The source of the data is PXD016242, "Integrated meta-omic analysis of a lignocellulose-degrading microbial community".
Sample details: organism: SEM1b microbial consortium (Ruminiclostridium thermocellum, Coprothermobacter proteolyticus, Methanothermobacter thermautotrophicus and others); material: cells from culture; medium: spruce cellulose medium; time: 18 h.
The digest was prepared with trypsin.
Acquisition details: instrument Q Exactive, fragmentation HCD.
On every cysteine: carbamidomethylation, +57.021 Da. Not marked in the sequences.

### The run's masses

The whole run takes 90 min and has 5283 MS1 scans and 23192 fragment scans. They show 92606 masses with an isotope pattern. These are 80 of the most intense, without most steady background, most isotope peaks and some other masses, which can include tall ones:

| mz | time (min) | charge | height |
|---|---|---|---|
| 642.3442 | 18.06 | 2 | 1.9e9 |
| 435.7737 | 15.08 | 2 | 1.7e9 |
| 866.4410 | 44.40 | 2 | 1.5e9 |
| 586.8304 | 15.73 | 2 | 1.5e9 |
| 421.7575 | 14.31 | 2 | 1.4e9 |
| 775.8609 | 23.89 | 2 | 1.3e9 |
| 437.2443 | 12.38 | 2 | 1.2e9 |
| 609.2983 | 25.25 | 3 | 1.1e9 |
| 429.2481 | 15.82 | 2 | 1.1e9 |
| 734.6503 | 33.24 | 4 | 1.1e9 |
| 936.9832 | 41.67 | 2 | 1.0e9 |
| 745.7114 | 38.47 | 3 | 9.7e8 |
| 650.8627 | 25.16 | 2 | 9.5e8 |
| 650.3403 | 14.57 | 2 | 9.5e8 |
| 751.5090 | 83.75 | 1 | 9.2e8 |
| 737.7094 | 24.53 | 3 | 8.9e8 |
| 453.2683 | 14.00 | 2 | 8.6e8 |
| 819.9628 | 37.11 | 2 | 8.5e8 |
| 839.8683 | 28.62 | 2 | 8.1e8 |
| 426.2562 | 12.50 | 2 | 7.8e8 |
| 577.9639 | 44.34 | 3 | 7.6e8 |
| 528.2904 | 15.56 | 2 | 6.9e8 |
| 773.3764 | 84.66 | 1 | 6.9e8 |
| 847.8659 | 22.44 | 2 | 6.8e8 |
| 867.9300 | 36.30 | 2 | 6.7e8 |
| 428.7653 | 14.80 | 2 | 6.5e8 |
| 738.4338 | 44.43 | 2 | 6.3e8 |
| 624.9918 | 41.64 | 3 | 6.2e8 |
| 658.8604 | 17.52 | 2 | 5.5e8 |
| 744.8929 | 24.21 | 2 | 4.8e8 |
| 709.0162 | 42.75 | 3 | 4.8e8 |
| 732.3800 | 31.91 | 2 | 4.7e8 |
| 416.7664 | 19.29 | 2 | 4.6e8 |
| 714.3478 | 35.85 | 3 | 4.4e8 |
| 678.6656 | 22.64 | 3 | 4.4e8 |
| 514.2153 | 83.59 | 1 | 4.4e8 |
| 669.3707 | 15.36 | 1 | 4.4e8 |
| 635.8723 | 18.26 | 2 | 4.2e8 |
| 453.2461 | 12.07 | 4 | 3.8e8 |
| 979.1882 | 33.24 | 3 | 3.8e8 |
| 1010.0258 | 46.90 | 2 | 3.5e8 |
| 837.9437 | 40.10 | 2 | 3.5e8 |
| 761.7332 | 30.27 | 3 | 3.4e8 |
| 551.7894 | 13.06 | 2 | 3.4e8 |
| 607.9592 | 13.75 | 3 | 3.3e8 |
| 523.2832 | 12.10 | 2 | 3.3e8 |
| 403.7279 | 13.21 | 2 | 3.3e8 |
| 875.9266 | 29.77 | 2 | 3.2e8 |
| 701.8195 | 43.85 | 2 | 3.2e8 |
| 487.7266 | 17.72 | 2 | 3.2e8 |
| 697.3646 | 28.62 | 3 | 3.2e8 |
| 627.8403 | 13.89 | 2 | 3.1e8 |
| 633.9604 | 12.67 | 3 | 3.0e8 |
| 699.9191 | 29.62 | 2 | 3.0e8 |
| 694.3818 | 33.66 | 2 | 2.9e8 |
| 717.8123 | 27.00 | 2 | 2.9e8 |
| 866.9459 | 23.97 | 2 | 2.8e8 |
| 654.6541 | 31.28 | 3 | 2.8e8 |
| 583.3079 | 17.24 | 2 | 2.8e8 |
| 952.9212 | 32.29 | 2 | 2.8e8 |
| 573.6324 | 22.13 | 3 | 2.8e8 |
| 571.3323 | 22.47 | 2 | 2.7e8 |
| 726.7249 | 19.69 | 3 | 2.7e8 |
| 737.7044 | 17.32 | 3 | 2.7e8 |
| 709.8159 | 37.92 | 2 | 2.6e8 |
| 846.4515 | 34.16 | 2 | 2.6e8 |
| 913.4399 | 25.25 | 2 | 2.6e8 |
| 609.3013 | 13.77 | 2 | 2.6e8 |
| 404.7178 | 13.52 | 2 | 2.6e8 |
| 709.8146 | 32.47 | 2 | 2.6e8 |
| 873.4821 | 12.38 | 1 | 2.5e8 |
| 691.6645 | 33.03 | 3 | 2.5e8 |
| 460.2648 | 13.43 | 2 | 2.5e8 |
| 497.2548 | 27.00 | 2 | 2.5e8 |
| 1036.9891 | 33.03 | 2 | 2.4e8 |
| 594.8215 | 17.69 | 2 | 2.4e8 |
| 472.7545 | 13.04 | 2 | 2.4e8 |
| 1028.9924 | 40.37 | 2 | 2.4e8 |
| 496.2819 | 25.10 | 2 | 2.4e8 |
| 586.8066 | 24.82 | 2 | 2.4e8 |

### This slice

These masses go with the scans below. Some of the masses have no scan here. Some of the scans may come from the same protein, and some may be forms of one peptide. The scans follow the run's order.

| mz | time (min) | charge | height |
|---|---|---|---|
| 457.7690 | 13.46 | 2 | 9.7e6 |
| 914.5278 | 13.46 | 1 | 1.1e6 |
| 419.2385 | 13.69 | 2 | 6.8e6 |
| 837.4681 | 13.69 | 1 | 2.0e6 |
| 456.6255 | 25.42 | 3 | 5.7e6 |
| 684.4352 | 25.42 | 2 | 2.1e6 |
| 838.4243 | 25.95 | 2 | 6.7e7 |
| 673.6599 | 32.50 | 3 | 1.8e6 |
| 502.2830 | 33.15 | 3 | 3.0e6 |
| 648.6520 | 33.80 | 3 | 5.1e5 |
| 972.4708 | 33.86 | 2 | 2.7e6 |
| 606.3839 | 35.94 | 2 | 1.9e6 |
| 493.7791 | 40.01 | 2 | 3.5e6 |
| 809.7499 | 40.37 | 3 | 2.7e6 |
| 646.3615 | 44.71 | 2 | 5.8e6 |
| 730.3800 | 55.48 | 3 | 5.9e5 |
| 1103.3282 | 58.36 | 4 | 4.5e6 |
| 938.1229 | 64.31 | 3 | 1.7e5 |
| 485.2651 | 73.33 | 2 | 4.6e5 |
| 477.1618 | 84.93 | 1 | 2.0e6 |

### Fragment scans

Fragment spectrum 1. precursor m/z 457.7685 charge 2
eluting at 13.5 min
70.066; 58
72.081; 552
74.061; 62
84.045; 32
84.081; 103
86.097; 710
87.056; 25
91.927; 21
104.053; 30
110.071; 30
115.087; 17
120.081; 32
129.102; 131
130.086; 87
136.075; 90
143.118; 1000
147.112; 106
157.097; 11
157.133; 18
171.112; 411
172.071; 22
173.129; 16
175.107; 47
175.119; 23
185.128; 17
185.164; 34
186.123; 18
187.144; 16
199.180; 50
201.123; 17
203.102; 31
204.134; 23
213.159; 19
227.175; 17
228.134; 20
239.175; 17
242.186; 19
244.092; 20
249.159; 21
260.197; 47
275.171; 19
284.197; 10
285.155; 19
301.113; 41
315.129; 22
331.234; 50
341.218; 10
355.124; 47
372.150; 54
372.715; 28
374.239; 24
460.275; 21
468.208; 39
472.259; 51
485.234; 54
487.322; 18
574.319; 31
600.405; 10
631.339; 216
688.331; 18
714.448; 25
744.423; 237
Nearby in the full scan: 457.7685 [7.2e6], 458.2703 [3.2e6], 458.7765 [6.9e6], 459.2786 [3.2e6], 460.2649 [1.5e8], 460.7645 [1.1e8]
Sequences that fit:
1. AVLGNEALK (confidence 99%)
From: Threonine synthase (Cthe_1381, A3DF84, Acetivibrio thermocellus)
Assignments: y1 147.112; y2 260.197; y3 331.234; y4 460.275; y5 574.319; y6 631.339; y7 744.423; y7^2+ 372.715; b2 171.112; b3 284.197; b4 341.218; y1-H2O 129.102; y1-NH3 130.086; y2-H2O 242.186; a2 143.118; internal AL-CO 157.133; internal GN 172.071; internal AL 185.128; internal VL-CO 185.164; internal VL 213.159; internal NE 244.092; internal LGN 285.155; internal GNE 301.113; internal NEA 315.129; internal GNEA 372.150; Imm-V 72.081; Imm-E-H2O 84.045; Imm-K-NH3 84.081; Imm-L/I 86.097; Imm-N 87.056

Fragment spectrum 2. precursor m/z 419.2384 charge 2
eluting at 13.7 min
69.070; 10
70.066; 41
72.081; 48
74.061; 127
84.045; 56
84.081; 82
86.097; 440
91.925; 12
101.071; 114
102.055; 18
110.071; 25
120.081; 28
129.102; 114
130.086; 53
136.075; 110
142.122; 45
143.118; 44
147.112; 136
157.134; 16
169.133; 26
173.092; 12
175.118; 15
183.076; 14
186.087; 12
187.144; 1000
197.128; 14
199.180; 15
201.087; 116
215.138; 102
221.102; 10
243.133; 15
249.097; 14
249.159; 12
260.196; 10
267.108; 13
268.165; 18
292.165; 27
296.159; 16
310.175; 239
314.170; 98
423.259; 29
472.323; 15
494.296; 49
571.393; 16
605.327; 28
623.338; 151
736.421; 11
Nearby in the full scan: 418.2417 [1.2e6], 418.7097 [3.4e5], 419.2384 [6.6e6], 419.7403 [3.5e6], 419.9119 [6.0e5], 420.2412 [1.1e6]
Sequences that fit:
1. TIEAIYK (confidence 99%)
From: Threonine synthase (Cthe_1381, A3DF84, Acetivibrio thermocellus)
Assignments: y1 147.112; y2 310.175; y3 423.259; y4 494.296; y5 623.338; y6 736.421; b2 215.138; y1-H2O 129.102; y1-NH3 130.086; y2-H2O 292.165; y5-H2O 605.327; b2-H2O 197.128; a1 74.061; a2 187.144; internal EA-CO 173.092; internal EA-H2O 183.076; internal EA 201.087; internal IE 243.133; internal IEA-H2O 296.159; internal IEA 314.170; Imm-E-H2O 84.045; Imm-K-NH3 84.081; Imm-L/I 86.097; Imm-E 102.055; Imm-Y 136.075

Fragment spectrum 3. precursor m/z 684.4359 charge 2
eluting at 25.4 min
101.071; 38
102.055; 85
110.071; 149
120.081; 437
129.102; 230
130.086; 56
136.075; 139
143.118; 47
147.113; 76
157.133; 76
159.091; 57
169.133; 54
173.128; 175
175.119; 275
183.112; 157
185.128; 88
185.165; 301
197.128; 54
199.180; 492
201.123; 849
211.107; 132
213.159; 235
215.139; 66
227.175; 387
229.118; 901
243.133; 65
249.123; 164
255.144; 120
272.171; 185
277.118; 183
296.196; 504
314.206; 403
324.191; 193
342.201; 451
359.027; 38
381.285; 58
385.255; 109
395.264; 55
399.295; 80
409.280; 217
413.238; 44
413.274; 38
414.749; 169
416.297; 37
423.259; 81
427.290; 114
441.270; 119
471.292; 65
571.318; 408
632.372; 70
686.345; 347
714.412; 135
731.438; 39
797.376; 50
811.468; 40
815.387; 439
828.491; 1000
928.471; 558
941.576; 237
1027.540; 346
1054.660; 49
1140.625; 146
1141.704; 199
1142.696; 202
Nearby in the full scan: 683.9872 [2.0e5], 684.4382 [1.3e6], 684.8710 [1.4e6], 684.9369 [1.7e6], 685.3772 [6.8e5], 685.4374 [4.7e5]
Sequences that fit:
1. LLSILPVSELKR (confidence 99%)
From: V-type ATP synthase beta chain (atpB, L7VP93, Thermoclostridium stercorarium)
Assignments: y1 175.119; y3 416.297; y5 632.372; y6 731.438; y7 828.491; y7^2+ 414.749; y8 941.576; y8^2+ 471.292; y9 1054.660; b2 227.175; b3 314.206; b4 427.290; y6-NH3 714.412; y7-NH3 811.468; b3-H2O 296.196; b4-H2O 409.280; a2 199.180; a4 399.295; Imm-E 102.055

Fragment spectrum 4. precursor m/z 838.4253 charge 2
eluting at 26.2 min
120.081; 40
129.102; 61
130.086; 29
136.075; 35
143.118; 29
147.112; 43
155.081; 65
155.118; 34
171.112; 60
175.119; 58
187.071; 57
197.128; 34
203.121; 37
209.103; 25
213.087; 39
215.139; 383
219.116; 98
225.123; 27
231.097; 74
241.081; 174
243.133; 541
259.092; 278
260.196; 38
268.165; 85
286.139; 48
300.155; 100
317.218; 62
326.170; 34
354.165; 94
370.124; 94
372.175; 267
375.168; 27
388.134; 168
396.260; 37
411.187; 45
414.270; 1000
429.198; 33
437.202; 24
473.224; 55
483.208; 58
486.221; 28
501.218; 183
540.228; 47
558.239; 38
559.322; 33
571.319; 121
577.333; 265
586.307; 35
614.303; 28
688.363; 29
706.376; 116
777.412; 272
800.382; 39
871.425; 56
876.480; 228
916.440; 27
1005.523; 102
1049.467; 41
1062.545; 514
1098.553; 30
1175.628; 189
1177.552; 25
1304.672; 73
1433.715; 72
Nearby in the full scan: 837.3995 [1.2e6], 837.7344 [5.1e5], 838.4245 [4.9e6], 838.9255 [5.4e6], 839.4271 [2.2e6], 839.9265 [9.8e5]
Sequences that fit:
1. AVLFM[Oxidation]NLANDPAVER (confidence 50%)
From: V-type ATP synthase beta chain (atpB, L7VP93, Thermoclostridium stercorarium), if the peptide is right
Assignments: y1 175.119; y5 571.319; y7 800.382; y8 871.425; y10 1098.553; b2 171.112; a2 143.118; Imm-F 120.081

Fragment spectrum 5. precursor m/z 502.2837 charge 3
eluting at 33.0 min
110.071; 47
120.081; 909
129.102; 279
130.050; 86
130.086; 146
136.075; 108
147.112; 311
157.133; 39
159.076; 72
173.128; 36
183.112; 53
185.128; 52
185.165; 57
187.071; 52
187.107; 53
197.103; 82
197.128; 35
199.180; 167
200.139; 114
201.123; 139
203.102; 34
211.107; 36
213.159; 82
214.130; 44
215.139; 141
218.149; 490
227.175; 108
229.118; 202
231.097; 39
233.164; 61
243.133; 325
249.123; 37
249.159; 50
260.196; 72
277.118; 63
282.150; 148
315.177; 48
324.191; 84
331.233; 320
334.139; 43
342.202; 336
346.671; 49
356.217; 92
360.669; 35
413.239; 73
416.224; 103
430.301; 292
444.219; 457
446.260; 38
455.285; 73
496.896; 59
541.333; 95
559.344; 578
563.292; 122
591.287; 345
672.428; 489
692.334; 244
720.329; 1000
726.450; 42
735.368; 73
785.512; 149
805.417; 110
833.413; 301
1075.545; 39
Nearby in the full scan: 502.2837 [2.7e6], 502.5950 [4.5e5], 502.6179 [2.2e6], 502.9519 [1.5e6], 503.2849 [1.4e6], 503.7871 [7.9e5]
Sequences that fit:
1. GRTEFELLEVLAK (confidence 99%)
From: Threonine synthase (Cthe_1381, A3DF84, Acetivibrio thermocellus)
Assignments: y1 147.112; y2 218.149; y3 331.233; y4 430.301; y5 559.344; y6 672.428; y7 785.512; b2 214.130; b3 315.177; b4 444.219; b5 591.287; b6 720.329; b6^2+ 360.669; b7 833.413; b9 1075.545; y1-H2O 129.102; y1-NH3 130.086; y2-H2O 200.139; y2-NH3 201.123; y5-H2O 541.333; b2-NH3 197.103; a4 416.224; a5 563.292; a6 692.334; a7 805.417; internal LA-CO 157.133; internal LA 185.128; internal VL-CO 185.165; internal LL-CO 199.180; internal TE-CO 203.102; internal EV-H2O 211.107; internal VL 213.159; internal EL-CO 215.139; internal LL 227.175; internal EV 229.118; internal TE 231.097; internal EL 243.133; internal EF-CO 249.123; internal EF 277.118; internal LEV-H2O 324.191; internal LEV 342.202; internal ELL 356.217; internal EVLA 413.239; internal LLEV 455.285; Imm-F 120.081

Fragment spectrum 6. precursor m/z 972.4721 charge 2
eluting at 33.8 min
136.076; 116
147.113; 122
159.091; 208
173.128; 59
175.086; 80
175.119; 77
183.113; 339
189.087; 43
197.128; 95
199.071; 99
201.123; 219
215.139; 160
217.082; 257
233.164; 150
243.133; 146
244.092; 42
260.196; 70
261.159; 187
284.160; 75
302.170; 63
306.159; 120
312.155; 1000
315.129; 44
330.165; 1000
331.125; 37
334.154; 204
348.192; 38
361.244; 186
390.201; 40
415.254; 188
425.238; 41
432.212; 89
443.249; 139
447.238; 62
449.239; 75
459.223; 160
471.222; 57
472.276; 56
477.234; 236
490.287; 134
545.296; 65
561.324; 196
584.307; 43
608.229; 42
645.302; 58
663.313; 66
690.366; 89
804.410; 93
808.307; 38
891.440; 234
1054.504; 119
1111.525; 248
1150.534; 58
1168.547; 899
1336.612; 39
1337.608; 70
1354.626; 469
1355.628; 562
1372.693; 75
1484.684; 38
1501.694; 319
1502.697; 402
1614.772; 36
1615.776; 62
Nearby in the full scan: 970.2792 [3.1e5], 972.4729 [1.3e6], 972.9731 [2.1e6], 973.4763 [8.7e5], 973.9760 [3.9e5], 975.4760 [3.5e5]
Sequences that fit:
1. ISEIFWGGYSNEAETLK (confidence 99%)
From: Threonine synthase (Cthe_1381, A3DF84, Acetivibrio thermocellus)
Assignments: y1 147.113; y2 260.196; y3 361.244; y4 490.287; y5 561.324; y6 690.366; y7 804.410; y8 891.440; y9 1054.504; y10 1111.525; y11 1168.547; y12 1354.626; y13 1501.694; y14 1614.772; b2 201.123; b3 330.165; b4 443.249; y4-H2O 472.276; y11-H2O 1150.534; y12-H2O 1336.612; y12-NH3 1337.608; b2-H2O 183.113; b3-H2O 312.155; b4-H2O 425.238; a2 173.128; a3 302.170; a4 415.254; internal SE-CO 189.087; internal TL-H2O 197.128; internal SE-H2O 199.071; internal TL 215.139; internal SE 217.082; internal IF-CO 233.164; internal EI 243.133; internal NE 244.092; internal IF 261.159; internal FW-CO 306.159; internal NEA 315.129; internal SNE 331.125; internal FW 334.154; internal EIF 390.201; internal IFW 447.238; internal SEIF 477.234; Imm-Y 136.076; Imm-W 159.091; y12 iso1 1355.628; y13 iso1 1502.697; y14 iso1 1615.776

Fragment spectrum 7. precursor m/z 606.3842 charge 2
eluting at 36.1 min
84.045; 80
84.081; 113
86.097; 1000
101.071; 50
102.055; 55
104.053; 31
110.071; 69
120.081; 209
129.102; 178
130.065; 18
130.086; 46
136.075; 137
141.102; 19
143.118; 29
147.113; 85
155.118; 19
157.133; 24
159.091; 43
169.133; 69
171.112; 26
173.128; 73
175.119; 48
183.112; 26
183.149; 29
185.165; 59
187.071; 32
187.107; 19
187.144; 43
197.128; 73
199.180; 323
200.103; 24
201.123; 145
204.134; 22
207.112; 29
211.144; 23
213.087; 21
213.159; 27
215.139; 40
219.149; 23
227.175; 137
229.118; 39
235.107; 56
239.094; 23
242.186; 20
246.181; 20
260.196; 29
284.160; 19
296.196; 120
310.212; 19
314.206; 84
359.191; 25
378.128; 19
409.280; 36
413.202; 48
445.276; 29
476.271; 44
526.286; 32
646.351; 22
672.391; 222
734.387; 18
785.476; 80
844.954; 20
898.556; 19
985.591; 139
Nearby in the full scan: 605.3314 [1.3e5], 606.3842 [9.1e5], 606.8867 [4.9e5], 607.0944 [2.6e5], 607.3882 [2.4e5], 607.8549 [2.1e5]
Relative to scan 3, this peptide measures about 156.10 Da lighter. The peaks in common include that scan's b2 and b3. Shifted by that mass: that scan's y3 to 260.196 (y2 here), y5 to 476.271 (y4 here), y7 to 672.391 (y6 here), y8 to 785.476 (y7 here), y9 to 898.556 (y8 here).
Sequences that fit:
1. LLSILPVSELK (confidence 99%)
From: V-type ATP synthase beta chain (atpB, L7VP93, Thermoclostridium stercorarium)
Assignments: y1 147.113; y2 260.196; y4 476.271; y6 672.391; y7 785.476; y8 898.556; y9 985.591; b2 227.175; b3 314.206; y1-H2O 129.102; y1-NH3 130.086; y2-H2O 242.186; b3-H2O 296.196; b4-H2O 409.280; a2 199.180; internal PV-CO 169.133; internal LS-CO 173.128; internal LS-H2O 183.112; internal LP-CO 183.149; internal VS 187.107; internal PV 197.128; internal LS 201.123; internal LP 211.144; internal PVS 284.160; internal LPV 310.212; internal PVSE 413.202; internal PVSEL 526.286; Imm-E-H2O 84.045; Imm-K-NH3 84.081; Imm-L/I 86.097; Imm-E 102.055

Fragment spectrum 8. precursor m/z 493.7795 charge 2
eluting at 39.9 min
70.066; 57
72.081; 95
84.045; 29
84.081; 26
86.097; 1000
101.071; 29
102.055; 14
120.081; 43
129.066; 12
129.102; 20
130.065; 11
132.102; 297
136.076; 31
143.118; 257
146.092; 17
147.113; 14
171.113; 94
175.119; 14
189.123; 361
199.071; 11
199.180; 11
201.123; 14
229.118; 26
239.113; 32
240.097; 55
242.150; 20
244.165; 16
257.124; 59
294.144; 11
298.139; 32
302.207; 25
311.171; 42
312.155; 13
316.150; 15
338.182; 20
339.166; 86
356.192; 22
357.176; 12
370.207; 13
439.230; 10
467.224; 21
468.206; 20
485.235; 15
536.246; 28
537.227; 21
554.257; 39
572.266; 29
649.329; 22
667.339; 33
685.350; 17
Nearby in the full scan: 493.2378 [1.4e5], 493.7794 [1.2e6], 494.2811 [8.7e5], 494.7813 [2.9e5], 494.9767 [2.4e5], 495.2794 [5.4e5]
Sequences that fit:
1. QQVESILGL (confidence 99%)
From: Threonine synthase (Cthe_1381, A3DF84, Acetivibrio thermocellus)
Assignments: y1 132.102; y2 189.123; y3 302.207; b2 257.124; b3 356.192; b4 485.235; b5 572.266; b6 685.350; y2-H2O 171.113; b2-H2O 239.113; b2-NH3 240.097; b3-H2O 338.182; b3-NH3 339.166; b4-H2O 467.224; b4-NH3 468.206; b5-H2O 554.257; b6-H2O 667.339; a1 101.071; internal SI 201.123; internal VE 229.118; internal VES-H2O 298.139; internal VES 316.150; internal QVE 357.176; Imm-V 72.081; Imm-E-H2O 84.045; Imm-L/I 86.097; Imm-E 102.055

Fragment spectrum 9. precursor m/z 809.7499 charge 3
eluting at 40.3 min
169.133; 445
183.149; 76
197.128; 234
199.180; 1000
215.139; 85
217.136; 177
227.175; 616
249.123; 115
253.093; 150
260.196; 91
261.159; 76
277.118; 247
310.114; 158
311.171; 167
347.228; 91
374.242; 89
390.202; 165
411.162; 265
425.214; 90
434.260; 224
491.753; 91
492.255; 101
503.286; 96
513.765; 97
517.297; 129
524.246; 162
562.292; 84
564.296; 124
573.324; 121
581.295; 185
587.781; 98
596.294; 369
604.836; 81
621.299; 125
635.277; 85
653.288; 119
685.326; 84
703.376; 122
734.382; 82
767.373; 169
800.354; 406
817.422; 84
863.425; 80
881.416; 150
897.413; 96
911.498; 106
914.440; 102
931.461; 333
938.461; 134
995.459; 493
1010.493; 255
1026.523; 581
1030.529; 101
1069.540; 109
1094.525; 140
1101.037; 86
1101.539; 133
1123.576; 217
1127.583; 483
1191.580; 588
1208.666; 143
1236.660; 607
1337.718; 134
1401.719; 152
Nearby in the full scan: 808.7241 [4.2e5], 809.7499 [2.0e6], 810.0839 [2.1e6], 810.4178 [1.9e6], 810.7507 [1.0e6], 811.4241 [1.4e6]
Sequences that fit:
1. LLFELTGHDPLPVNNWM[Oxidation]SSLK (confidence 99%)
From: Threonine synthase (Cthe_1381, A3DF84, Acetivibrio thermocellus)
Assignments: y2 260.196; y3 347.228; y4 434.260; y5 581.295; y6 767.373; y7 881.416; y8 995.459; y9 1094.525; y10 1191.580; y10^2+ 596.294; y12 1401.719; y19^2+ 1101.037; b2 227.175; b3 374.242; b4 503.286; b8 911.498; b9 1026.523; b9^2+ 513.765; b10 1123.576; b10^2+ 562.292; b11 1236.660; y5-CH4SO 517.297; y6-CH4SO 703.376; y7-CH4SO 817.422; y8-CH4SO 931.461; y9-CH4SO 1030.529; y10-CH4SO 1127.583; y10-CH4SO^2+ 564.296; y10-NH3^2+ 587.781; y12-CH4SO 1337.718; a2 199.180; a11 1208.666; internal PV-CO 169.133; internal PV 197.128; internal LT 215.139; internal FE-CO 249.123; internal HD 253.093; internal LF 261.159; internal FE 277.118; internal GHD 310.114; internal PVN 311.171; internal LFE 390.202; internal TGHD 411.162; internal PVNN 425.214; y19^2+ iso1 1101.539

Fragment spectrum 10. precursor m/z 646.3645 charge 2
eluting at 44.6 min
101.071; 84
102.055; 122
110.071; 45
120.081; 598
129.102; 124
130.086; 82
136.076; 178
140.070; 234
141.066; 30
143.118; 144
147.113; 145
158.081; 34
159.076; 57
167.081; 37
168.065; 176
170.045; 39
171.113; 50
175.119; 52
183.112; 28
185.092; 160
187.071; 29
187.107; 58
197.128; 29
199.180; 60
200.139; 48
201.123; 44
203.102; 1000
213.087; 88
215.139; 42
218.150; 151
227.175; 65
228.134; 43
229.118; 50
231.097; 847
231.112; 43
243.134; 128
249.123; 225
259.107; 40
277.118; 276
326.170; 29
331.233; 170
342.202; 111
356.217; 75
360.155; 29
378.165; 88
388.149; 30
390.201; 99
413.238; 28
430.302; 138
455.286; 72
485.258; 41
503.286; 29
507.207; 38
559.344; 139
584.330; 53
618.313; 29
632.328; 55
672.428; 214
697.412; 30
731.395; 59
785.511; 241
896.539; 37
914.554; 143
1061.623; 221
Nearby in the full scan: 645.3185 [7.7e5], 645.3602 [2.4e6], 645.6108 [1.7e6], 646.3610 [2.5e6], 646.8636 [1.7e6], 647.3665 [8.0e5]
Compared with scan 5, the neutral mass is about 213.11 Da lighter. The peaks in common include scan 5's y1, y2, y3, y4, y5, y6 and y7. Moved by the same mass: that scan's b4 to 231.097 (b2 here), b5 to 378.165 (b3 here), b6 to 507.207 (b4 here).
Sequences that fit:
1. TEFELLEVLAK (confidence 90%)
From: Threonine synthase (Cthe_1381, A3DF84, Acetivibrio thermocellus)
Assignments: y1 147.113; y2 218.150; y3 331.233; y4 430.302; y5 559.344; y6 672.428; y7 785.511; y8 914.554; y9 1061.623; b2 231.097; b3 378.165; b4 507.207; y1-H2O 129.102; y1-NH3 130.086; y2-H2O 200.139; y2-NH3 201.123; y8-H2O 896.539; b2-H2O 213.087; b3-H2O 360.155; a2 203.102; internal LL-CO 199.180; internal EL-CO 215.139; internal LL 227.175; internal EV 229.118; internal EL 243.134; internal EF-CO 249.123; internal EF-H2O 259.107; internal EF 277.118; internal LEV 342.202; internal ELL 356.217; internal FEL 390.201; internal EVLA 413.238; internal LLEV 455.286; internal ELLE 485.258; internal FELL 503.286; Imm-E 102.055; Imm-F 120.081

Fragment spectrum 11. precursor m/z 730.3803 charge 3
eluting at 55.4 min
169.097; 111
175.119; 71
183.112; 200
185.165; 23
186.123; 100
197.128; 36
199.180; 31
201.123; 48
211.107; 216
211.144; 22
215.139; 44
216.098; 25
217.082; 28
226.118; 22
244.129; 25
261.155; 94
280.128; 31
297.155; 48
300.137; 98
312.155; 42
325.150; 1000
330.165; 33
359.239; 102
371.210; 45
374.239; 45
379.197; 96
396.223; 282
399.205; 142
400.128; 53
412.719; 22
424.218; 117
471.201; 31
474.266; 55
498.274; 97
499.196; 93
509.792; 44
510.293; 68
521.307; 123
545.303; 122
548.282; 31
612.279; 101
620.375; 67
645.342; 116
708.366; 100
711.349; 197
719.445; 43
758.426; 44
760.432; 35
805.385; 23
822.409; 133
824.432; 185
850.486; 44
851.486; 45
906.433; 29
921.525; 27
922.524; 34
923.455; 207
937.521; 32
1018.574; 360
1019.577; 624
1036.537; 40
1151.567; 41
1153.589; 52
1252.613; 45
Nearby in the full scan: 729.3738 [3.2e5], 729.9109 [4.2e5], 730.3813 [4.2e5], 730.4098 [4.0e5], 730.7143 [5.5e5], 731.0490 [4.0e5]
Sequences that fit:
1. DM[Oxidation]HVLVIITDITNYADALR (confidence 99%)
From: V-type ATP synthase beta chain (atpB, L7VP93, Thermoclostridium stercorarium)
Assignments: y1 175.119; y3 359.239; y4 474.266; y5 545.303; y6 708.366; y7 822.409; y8 923.455; y9 1036.537; y10 1151.567; y11 1252.613; b3 400.128; b4 499.196; b5 612.279; b6 711.349; b7 824.432; b7^2+ 412.719; b8 937.521; b10 1153.589; y7-NH3 805.385; y8-NH3 906.433; b5-CH4SO 548.282; b7-CH4SO 760.432; a4 471.201; internal ITD-H2O 312.155; internal ITD 330.165

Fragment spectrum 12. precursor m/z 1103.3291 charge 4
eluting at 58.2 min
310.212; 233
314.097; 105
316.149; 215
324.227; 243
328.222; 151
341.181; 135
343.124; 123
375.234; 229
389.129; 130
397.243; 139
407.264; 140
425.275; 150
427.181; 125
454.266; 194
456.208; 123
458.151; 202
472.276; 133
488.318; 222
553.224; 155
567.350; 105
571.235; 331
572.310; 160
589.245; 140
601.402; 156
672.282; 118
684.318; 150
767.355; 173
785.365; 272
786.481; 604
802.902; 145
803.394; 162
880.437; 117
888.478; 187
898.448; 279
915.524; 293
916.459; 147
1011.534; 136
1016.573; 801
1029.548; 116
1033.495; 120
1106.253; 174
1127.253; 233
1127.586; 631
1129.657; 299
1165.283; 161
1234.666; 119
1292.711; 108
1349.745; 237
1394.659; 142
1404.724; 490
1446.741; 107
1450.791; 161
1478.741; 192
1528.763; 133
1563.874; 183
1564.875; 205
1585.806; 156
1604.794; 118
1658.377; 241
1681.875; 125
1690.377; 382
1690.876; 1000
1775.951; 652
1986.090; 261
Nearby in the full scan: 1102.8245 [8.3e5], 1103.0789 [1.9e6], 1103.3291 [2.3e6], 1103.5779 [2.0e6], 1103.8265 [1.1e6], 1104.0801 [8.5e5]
Sequences that fit:
1. KGYNGSITLIPILTMPEDDKTHPIPDLTGYITEGQIILSR (confidence 90%)
From: V-type ATP synthase beta chain (atpB, L7VP93, Thermoclostridium stercorarium)
Assignments: y3 375.234; y4 488.318; y5 601.402; y7 786.481; y8 915.524; y9 1016.573; y10 1129.657; y11 1292.711; y12 1349.745; y13 1450.791; y14 1563.874; y16 1775.951; y16^2+ 888.478; y18 1986.090; y25^2+ 1404.724; internal ITL-H2O 310.212; internal LIP 324.227; internal ITL 328.222; internal TLIP 425.275; y14 iso1 1564.875

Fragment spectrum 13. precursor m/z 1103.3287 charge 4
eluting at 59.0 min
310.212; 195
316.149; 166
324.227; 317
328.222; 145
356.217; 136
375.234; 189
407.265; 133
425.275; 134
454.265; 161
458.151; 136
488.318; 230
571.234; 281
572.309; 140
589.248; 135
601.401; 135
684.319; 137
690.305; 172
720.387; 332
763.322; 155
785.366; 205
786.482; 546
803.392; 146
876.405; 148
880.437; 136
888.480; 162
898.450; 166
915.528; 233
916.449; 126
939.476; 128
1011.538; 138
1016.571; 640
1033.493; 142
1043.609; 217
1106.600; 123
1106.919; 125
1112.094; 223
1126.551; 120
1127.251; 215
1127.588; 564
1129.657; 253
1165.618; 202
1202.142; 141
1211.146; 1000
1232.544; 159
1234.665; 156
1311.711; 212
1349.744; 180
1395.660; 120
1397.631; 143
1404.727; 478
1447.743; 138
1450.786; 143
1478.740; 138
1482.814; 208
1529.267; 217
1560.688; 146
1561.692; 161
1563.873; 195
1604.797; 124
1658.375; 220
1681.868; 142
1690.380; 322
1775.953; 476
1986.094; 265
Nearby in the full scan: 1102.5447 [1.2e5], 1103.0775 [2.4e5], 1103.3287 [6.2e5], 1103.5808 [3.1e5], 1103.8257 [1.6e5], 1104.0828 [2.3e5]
Same precursor as scan 12. Recurring here: scan 12's y10, y12, y13, y14, y16, y16^2+, y18 and y25^2+.
Sequences that fit:
1. KGYNGSITLIPILTMPEDDKTHPIPDLTGYITEGQIILSR (confidence 90%)
From: V-type ATP synthase beta chain (atpB, L7VP93, Thermoclostridium stercorarium)
Assignments: y3 375.234; y4 488.318; y5 601.401; y7 786.482; y8 915.528; y9 1016.571; y10 1129.657; y12 1349.744; y13 1450.786; y14 1563.873; y16 1775.953; y16^2+ 888.480; y18 1986.094; y25^2+ 1404.727; internal ITL-H2O 310.212; internal LIP 324.227; internal ITL 328.222; internal TLIP 425.275

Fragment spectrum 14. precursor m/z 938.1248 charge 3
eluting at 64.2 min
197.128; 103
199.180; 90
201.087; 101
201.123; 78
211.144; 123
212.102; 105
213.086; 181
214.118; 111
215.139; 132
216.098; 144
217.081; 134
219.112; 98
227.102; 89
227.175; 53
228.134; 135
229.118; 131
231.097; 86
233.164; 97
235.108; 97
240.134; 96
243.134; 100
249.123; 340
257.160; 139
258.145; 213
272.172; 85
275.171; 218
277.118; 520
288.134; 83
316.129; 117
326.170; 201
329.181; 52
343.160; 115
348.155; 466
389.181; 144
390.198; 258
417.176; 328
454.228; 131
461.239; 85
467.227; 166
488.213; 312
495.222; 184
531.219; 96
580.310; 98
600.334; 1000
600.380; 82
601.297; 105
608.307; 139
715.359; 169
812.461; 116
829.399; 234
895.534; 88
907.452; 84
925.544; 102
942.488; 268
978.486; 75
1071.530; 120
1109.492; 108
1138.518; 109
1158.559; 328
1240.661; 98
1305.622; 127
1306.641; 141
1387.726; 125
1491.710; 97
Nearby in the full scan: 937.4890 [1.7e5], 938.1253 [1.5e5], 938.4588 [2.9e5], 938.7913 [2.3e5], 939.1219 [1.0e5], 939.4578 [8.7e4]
Sequences that fit:
1. FEAFINTWEIANAFSELNDPIDQK (confidence 99%)
From: Lysine--tRNA ligase (lysS, A0A1H2XVK4, Tepidimicrobium xylanilyticum)
Assignments: y2 275.171; y3 390.198; y5 600.334; y6 715.359; y7 829.399; y8 942.488; y9 1071.530; y10 1158.559; y11 1305.622; b2 277.118; b3 348.155; b4 495.222; b5 608.307; b9 1138.518; y2-H2O 257.160; y2-NH3 258.145; a2 249.123; a4 467.227; a5 580.310; internal EA 201.087; internal ID-CO 201.123; internal PI 211.144; internal DP 213.086; internal EI-CO 215.139; internal NT 216.098; internal SE 217.081; internal AF 219.112; internal IN 228.134; internal ID 229.118; internal FS 235.108; internal EI 243.134; internal TW 288.134; internal WE 316.129; internal DPI 326.170; internal INT 329.181; internal LND 343.160; internal TWE 417.176; internal PIDQ 454.228; internal EAFI 461.239; internal NTWE 531.219

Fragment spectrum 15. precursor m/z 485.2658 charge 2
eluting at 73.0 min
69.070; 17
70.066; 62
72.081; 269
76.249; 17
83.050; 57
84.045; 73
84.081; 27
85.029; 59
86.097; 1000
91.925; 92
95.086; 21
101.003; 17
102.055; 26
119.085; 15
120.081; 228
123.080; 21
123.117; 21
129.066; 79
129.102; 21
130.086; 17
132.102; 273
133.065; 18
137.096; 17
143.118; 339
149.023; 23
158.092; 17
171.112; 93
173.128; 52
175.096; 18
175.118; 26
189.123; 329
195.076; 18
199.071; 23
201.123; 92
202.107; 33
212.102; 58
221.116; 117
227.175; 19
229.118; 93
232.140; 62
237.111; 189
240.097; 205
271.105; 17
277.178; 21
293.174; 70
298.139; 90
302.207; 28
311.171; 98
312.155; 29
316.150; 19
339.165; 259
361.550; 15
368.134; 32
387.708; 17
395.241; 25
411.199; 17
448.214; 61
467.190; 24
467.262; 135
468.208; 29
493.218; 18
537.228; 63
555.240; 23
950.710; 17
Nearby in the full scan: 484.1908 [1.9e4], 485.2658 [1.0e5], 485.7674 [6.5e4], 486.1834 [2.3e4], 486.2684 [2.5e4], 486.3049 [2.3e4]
Against scan 8, the neutral mass is about 17.03 Da lighter. The peaks in common include that scan's y1, y2 and y3. Shifted by that mass: that scan's b2 to 240.097, b3 to 339.165, b4 to 468.208, b5 to 555.240.
Sequences that fit:
1. [Gln->pyro-Glu]-QQVESILGL (confidence 99%)
From: Threonine synthase (Cthe_1381, A3DF84, Acetivibrio thermocellus)
Assignments: y1 132.102; y2 189.123; y3 302.207; b2 240.097; b3 339.165; b4 468.208; b5 555.240; y2-H2O 171.112; b5-H2O 537.228; a1 84.045; a2 212.102; a3 311.171; internal SI-CO 173.128; internal SI 201.123; internal IL 227.175; internal VE 229.118; internal VES-H2O 298.139; internal VES 316.150; Imm-V 72.081; Imm-L/I 86.097; Imm-E 102.055

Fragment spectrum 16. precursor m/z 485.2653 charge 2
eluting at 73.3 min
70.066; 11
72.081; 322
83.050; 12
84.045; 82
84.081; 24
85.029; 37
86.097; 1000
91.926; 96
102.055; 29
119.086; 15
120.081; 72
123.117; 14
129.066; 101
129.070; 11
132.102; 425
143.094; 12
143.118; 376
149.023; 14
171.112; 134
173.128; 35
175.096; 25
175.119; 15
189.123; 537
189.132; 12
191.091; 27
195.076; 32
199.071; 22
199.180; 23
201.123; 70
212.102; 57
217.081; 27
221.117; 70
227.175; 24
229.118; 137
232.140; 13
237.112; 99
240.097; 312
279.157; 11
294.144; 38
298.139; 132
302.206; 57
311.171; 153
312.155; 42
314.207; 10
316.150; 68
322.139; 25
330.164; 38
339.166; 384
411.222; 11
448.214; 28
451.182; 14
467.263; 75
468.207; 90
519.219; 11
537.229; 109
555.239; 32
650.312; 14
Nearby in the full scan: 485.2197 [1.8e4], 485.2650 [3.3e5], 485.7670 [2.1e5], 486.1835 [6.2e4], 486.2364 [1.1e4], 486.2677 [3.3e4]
Same precursor as scan 15 and at about the same time. Shared peaks include scan 15's b2, b3, b4, b5, y1, y2 and y3.
Sequences that fit:
1. [Gln->pyro-Glu]-QQVESILGL (confidence 99%)
From: Threonine synthase (Cthe_1381, A3DF84, Acetivibrio thermocellus)
Assignments: y1 132.102; y2 189.123; y3 302.206; b2 240.097; b3 339.166; b4 468.207; b5 555.239; y2-H2O 171.112; b3-NH3 322.139; b4-NH3 451.182; b5-H2O 537.229; b6-H2O 650.312; a1 84.045; a2 212.102; a3 311.171; internal SI-CO 173.128; internal ES-H2O 199.071; internal IL-CO 199.180; internal SI 201.123; internal ES 217.081; internal IL 227.175; internal VE 229.118; internal VES-H2O 298.139; internal ESI-H2O 312.155; internal SIL 314.207; internal VES 316.150; internal ESI 330.164; Imm-V 72.081; Imm-L/I 86.097; Imm-E 102.055

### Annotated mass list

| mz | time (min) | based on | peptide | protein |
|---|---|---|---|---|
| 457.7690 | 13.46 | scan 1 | AVLGNEALK | Threonine synthase (A3DF84) |
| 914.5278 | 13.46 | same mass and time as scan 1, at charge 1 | AVLGNEALK | Threonine synthase (A3DF84) |
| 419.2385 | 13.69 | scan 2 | TIEAIYK | Threonine synthase (A3DF84) |
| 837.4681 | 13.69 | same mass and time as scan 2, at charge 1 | TIEAIYK | Threonine synthase (A3DF84) |
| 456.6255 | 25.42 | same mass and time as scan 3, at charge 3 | LLSILPVSELKR | atpB |
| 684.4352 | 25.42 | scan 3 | LLSILPVSELKR | atpB |
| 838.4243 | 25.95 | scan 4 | AVLFM[Oxidation]NLANDPAVER (uncertain) | atpB, if the peptide is right |
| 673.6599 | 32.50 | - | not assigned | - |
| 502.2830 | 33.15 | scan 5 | GRTEFELLEVLAK | Threonine synthase (A3DF84) |
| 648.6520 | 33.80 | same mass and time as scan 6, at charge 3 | ISEIFWGGYSNEAETLK | Threonine synthase (A3DF84) |
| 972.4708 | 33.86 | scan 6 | ISEIFWGGYSNEAETLK | Threonine synthase (A3DF84) |
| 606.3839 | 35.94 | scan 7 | LLSILPVSELK | atpB |
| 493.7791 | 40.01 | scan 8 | QQVESILGL | Threonine synthase (A3DF84) |
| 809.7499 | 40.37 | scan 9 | LLFELTGHDPLPVNNWM[Oxidation]SSLK | Threonine synthase (A3DF84) |
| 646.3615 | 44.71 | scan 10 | TEFELLEVLAK | Threonine synthase (A3DF84) |
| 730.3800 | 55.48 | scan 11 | DM[Oxidation]HVLVIITDITNYADALR | atpB |
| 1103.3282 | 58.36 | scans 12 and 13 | KGYNGSITLIPILTMPEDDKTHPIPDLTGYITEGQIILSR | atpB |
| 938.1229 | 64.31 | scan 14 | FEAFINTWEIANAFSELNDPIDQK | lysS |
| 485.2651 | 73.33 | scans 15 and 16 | [Gln->pyro-Glu]-QQVESILGL | Threonine synthase (A3DF84) |
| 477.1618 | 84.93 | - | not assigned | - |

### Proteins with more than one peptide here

- Scans 1, 2, 5, 6, 8, 9, 10, 15 and 16: 7 peptides of Threonine synthase (Cthe_1381, A3DF84, Acetivibrio thermocellus). These scans cover residues 333-353, 368-391, 439-460 and 491-499 of its 499 residues.
- Scans 3, 7, 11, 12 and 13: 4 peptides of V-type ATP synthase beta chain (atpB, L7VP93, Thermoclostridium stercorarium). These scans cover residues 240-258, 292-331 and 433-444 of its 459 residues. Scan 4 may belong here too.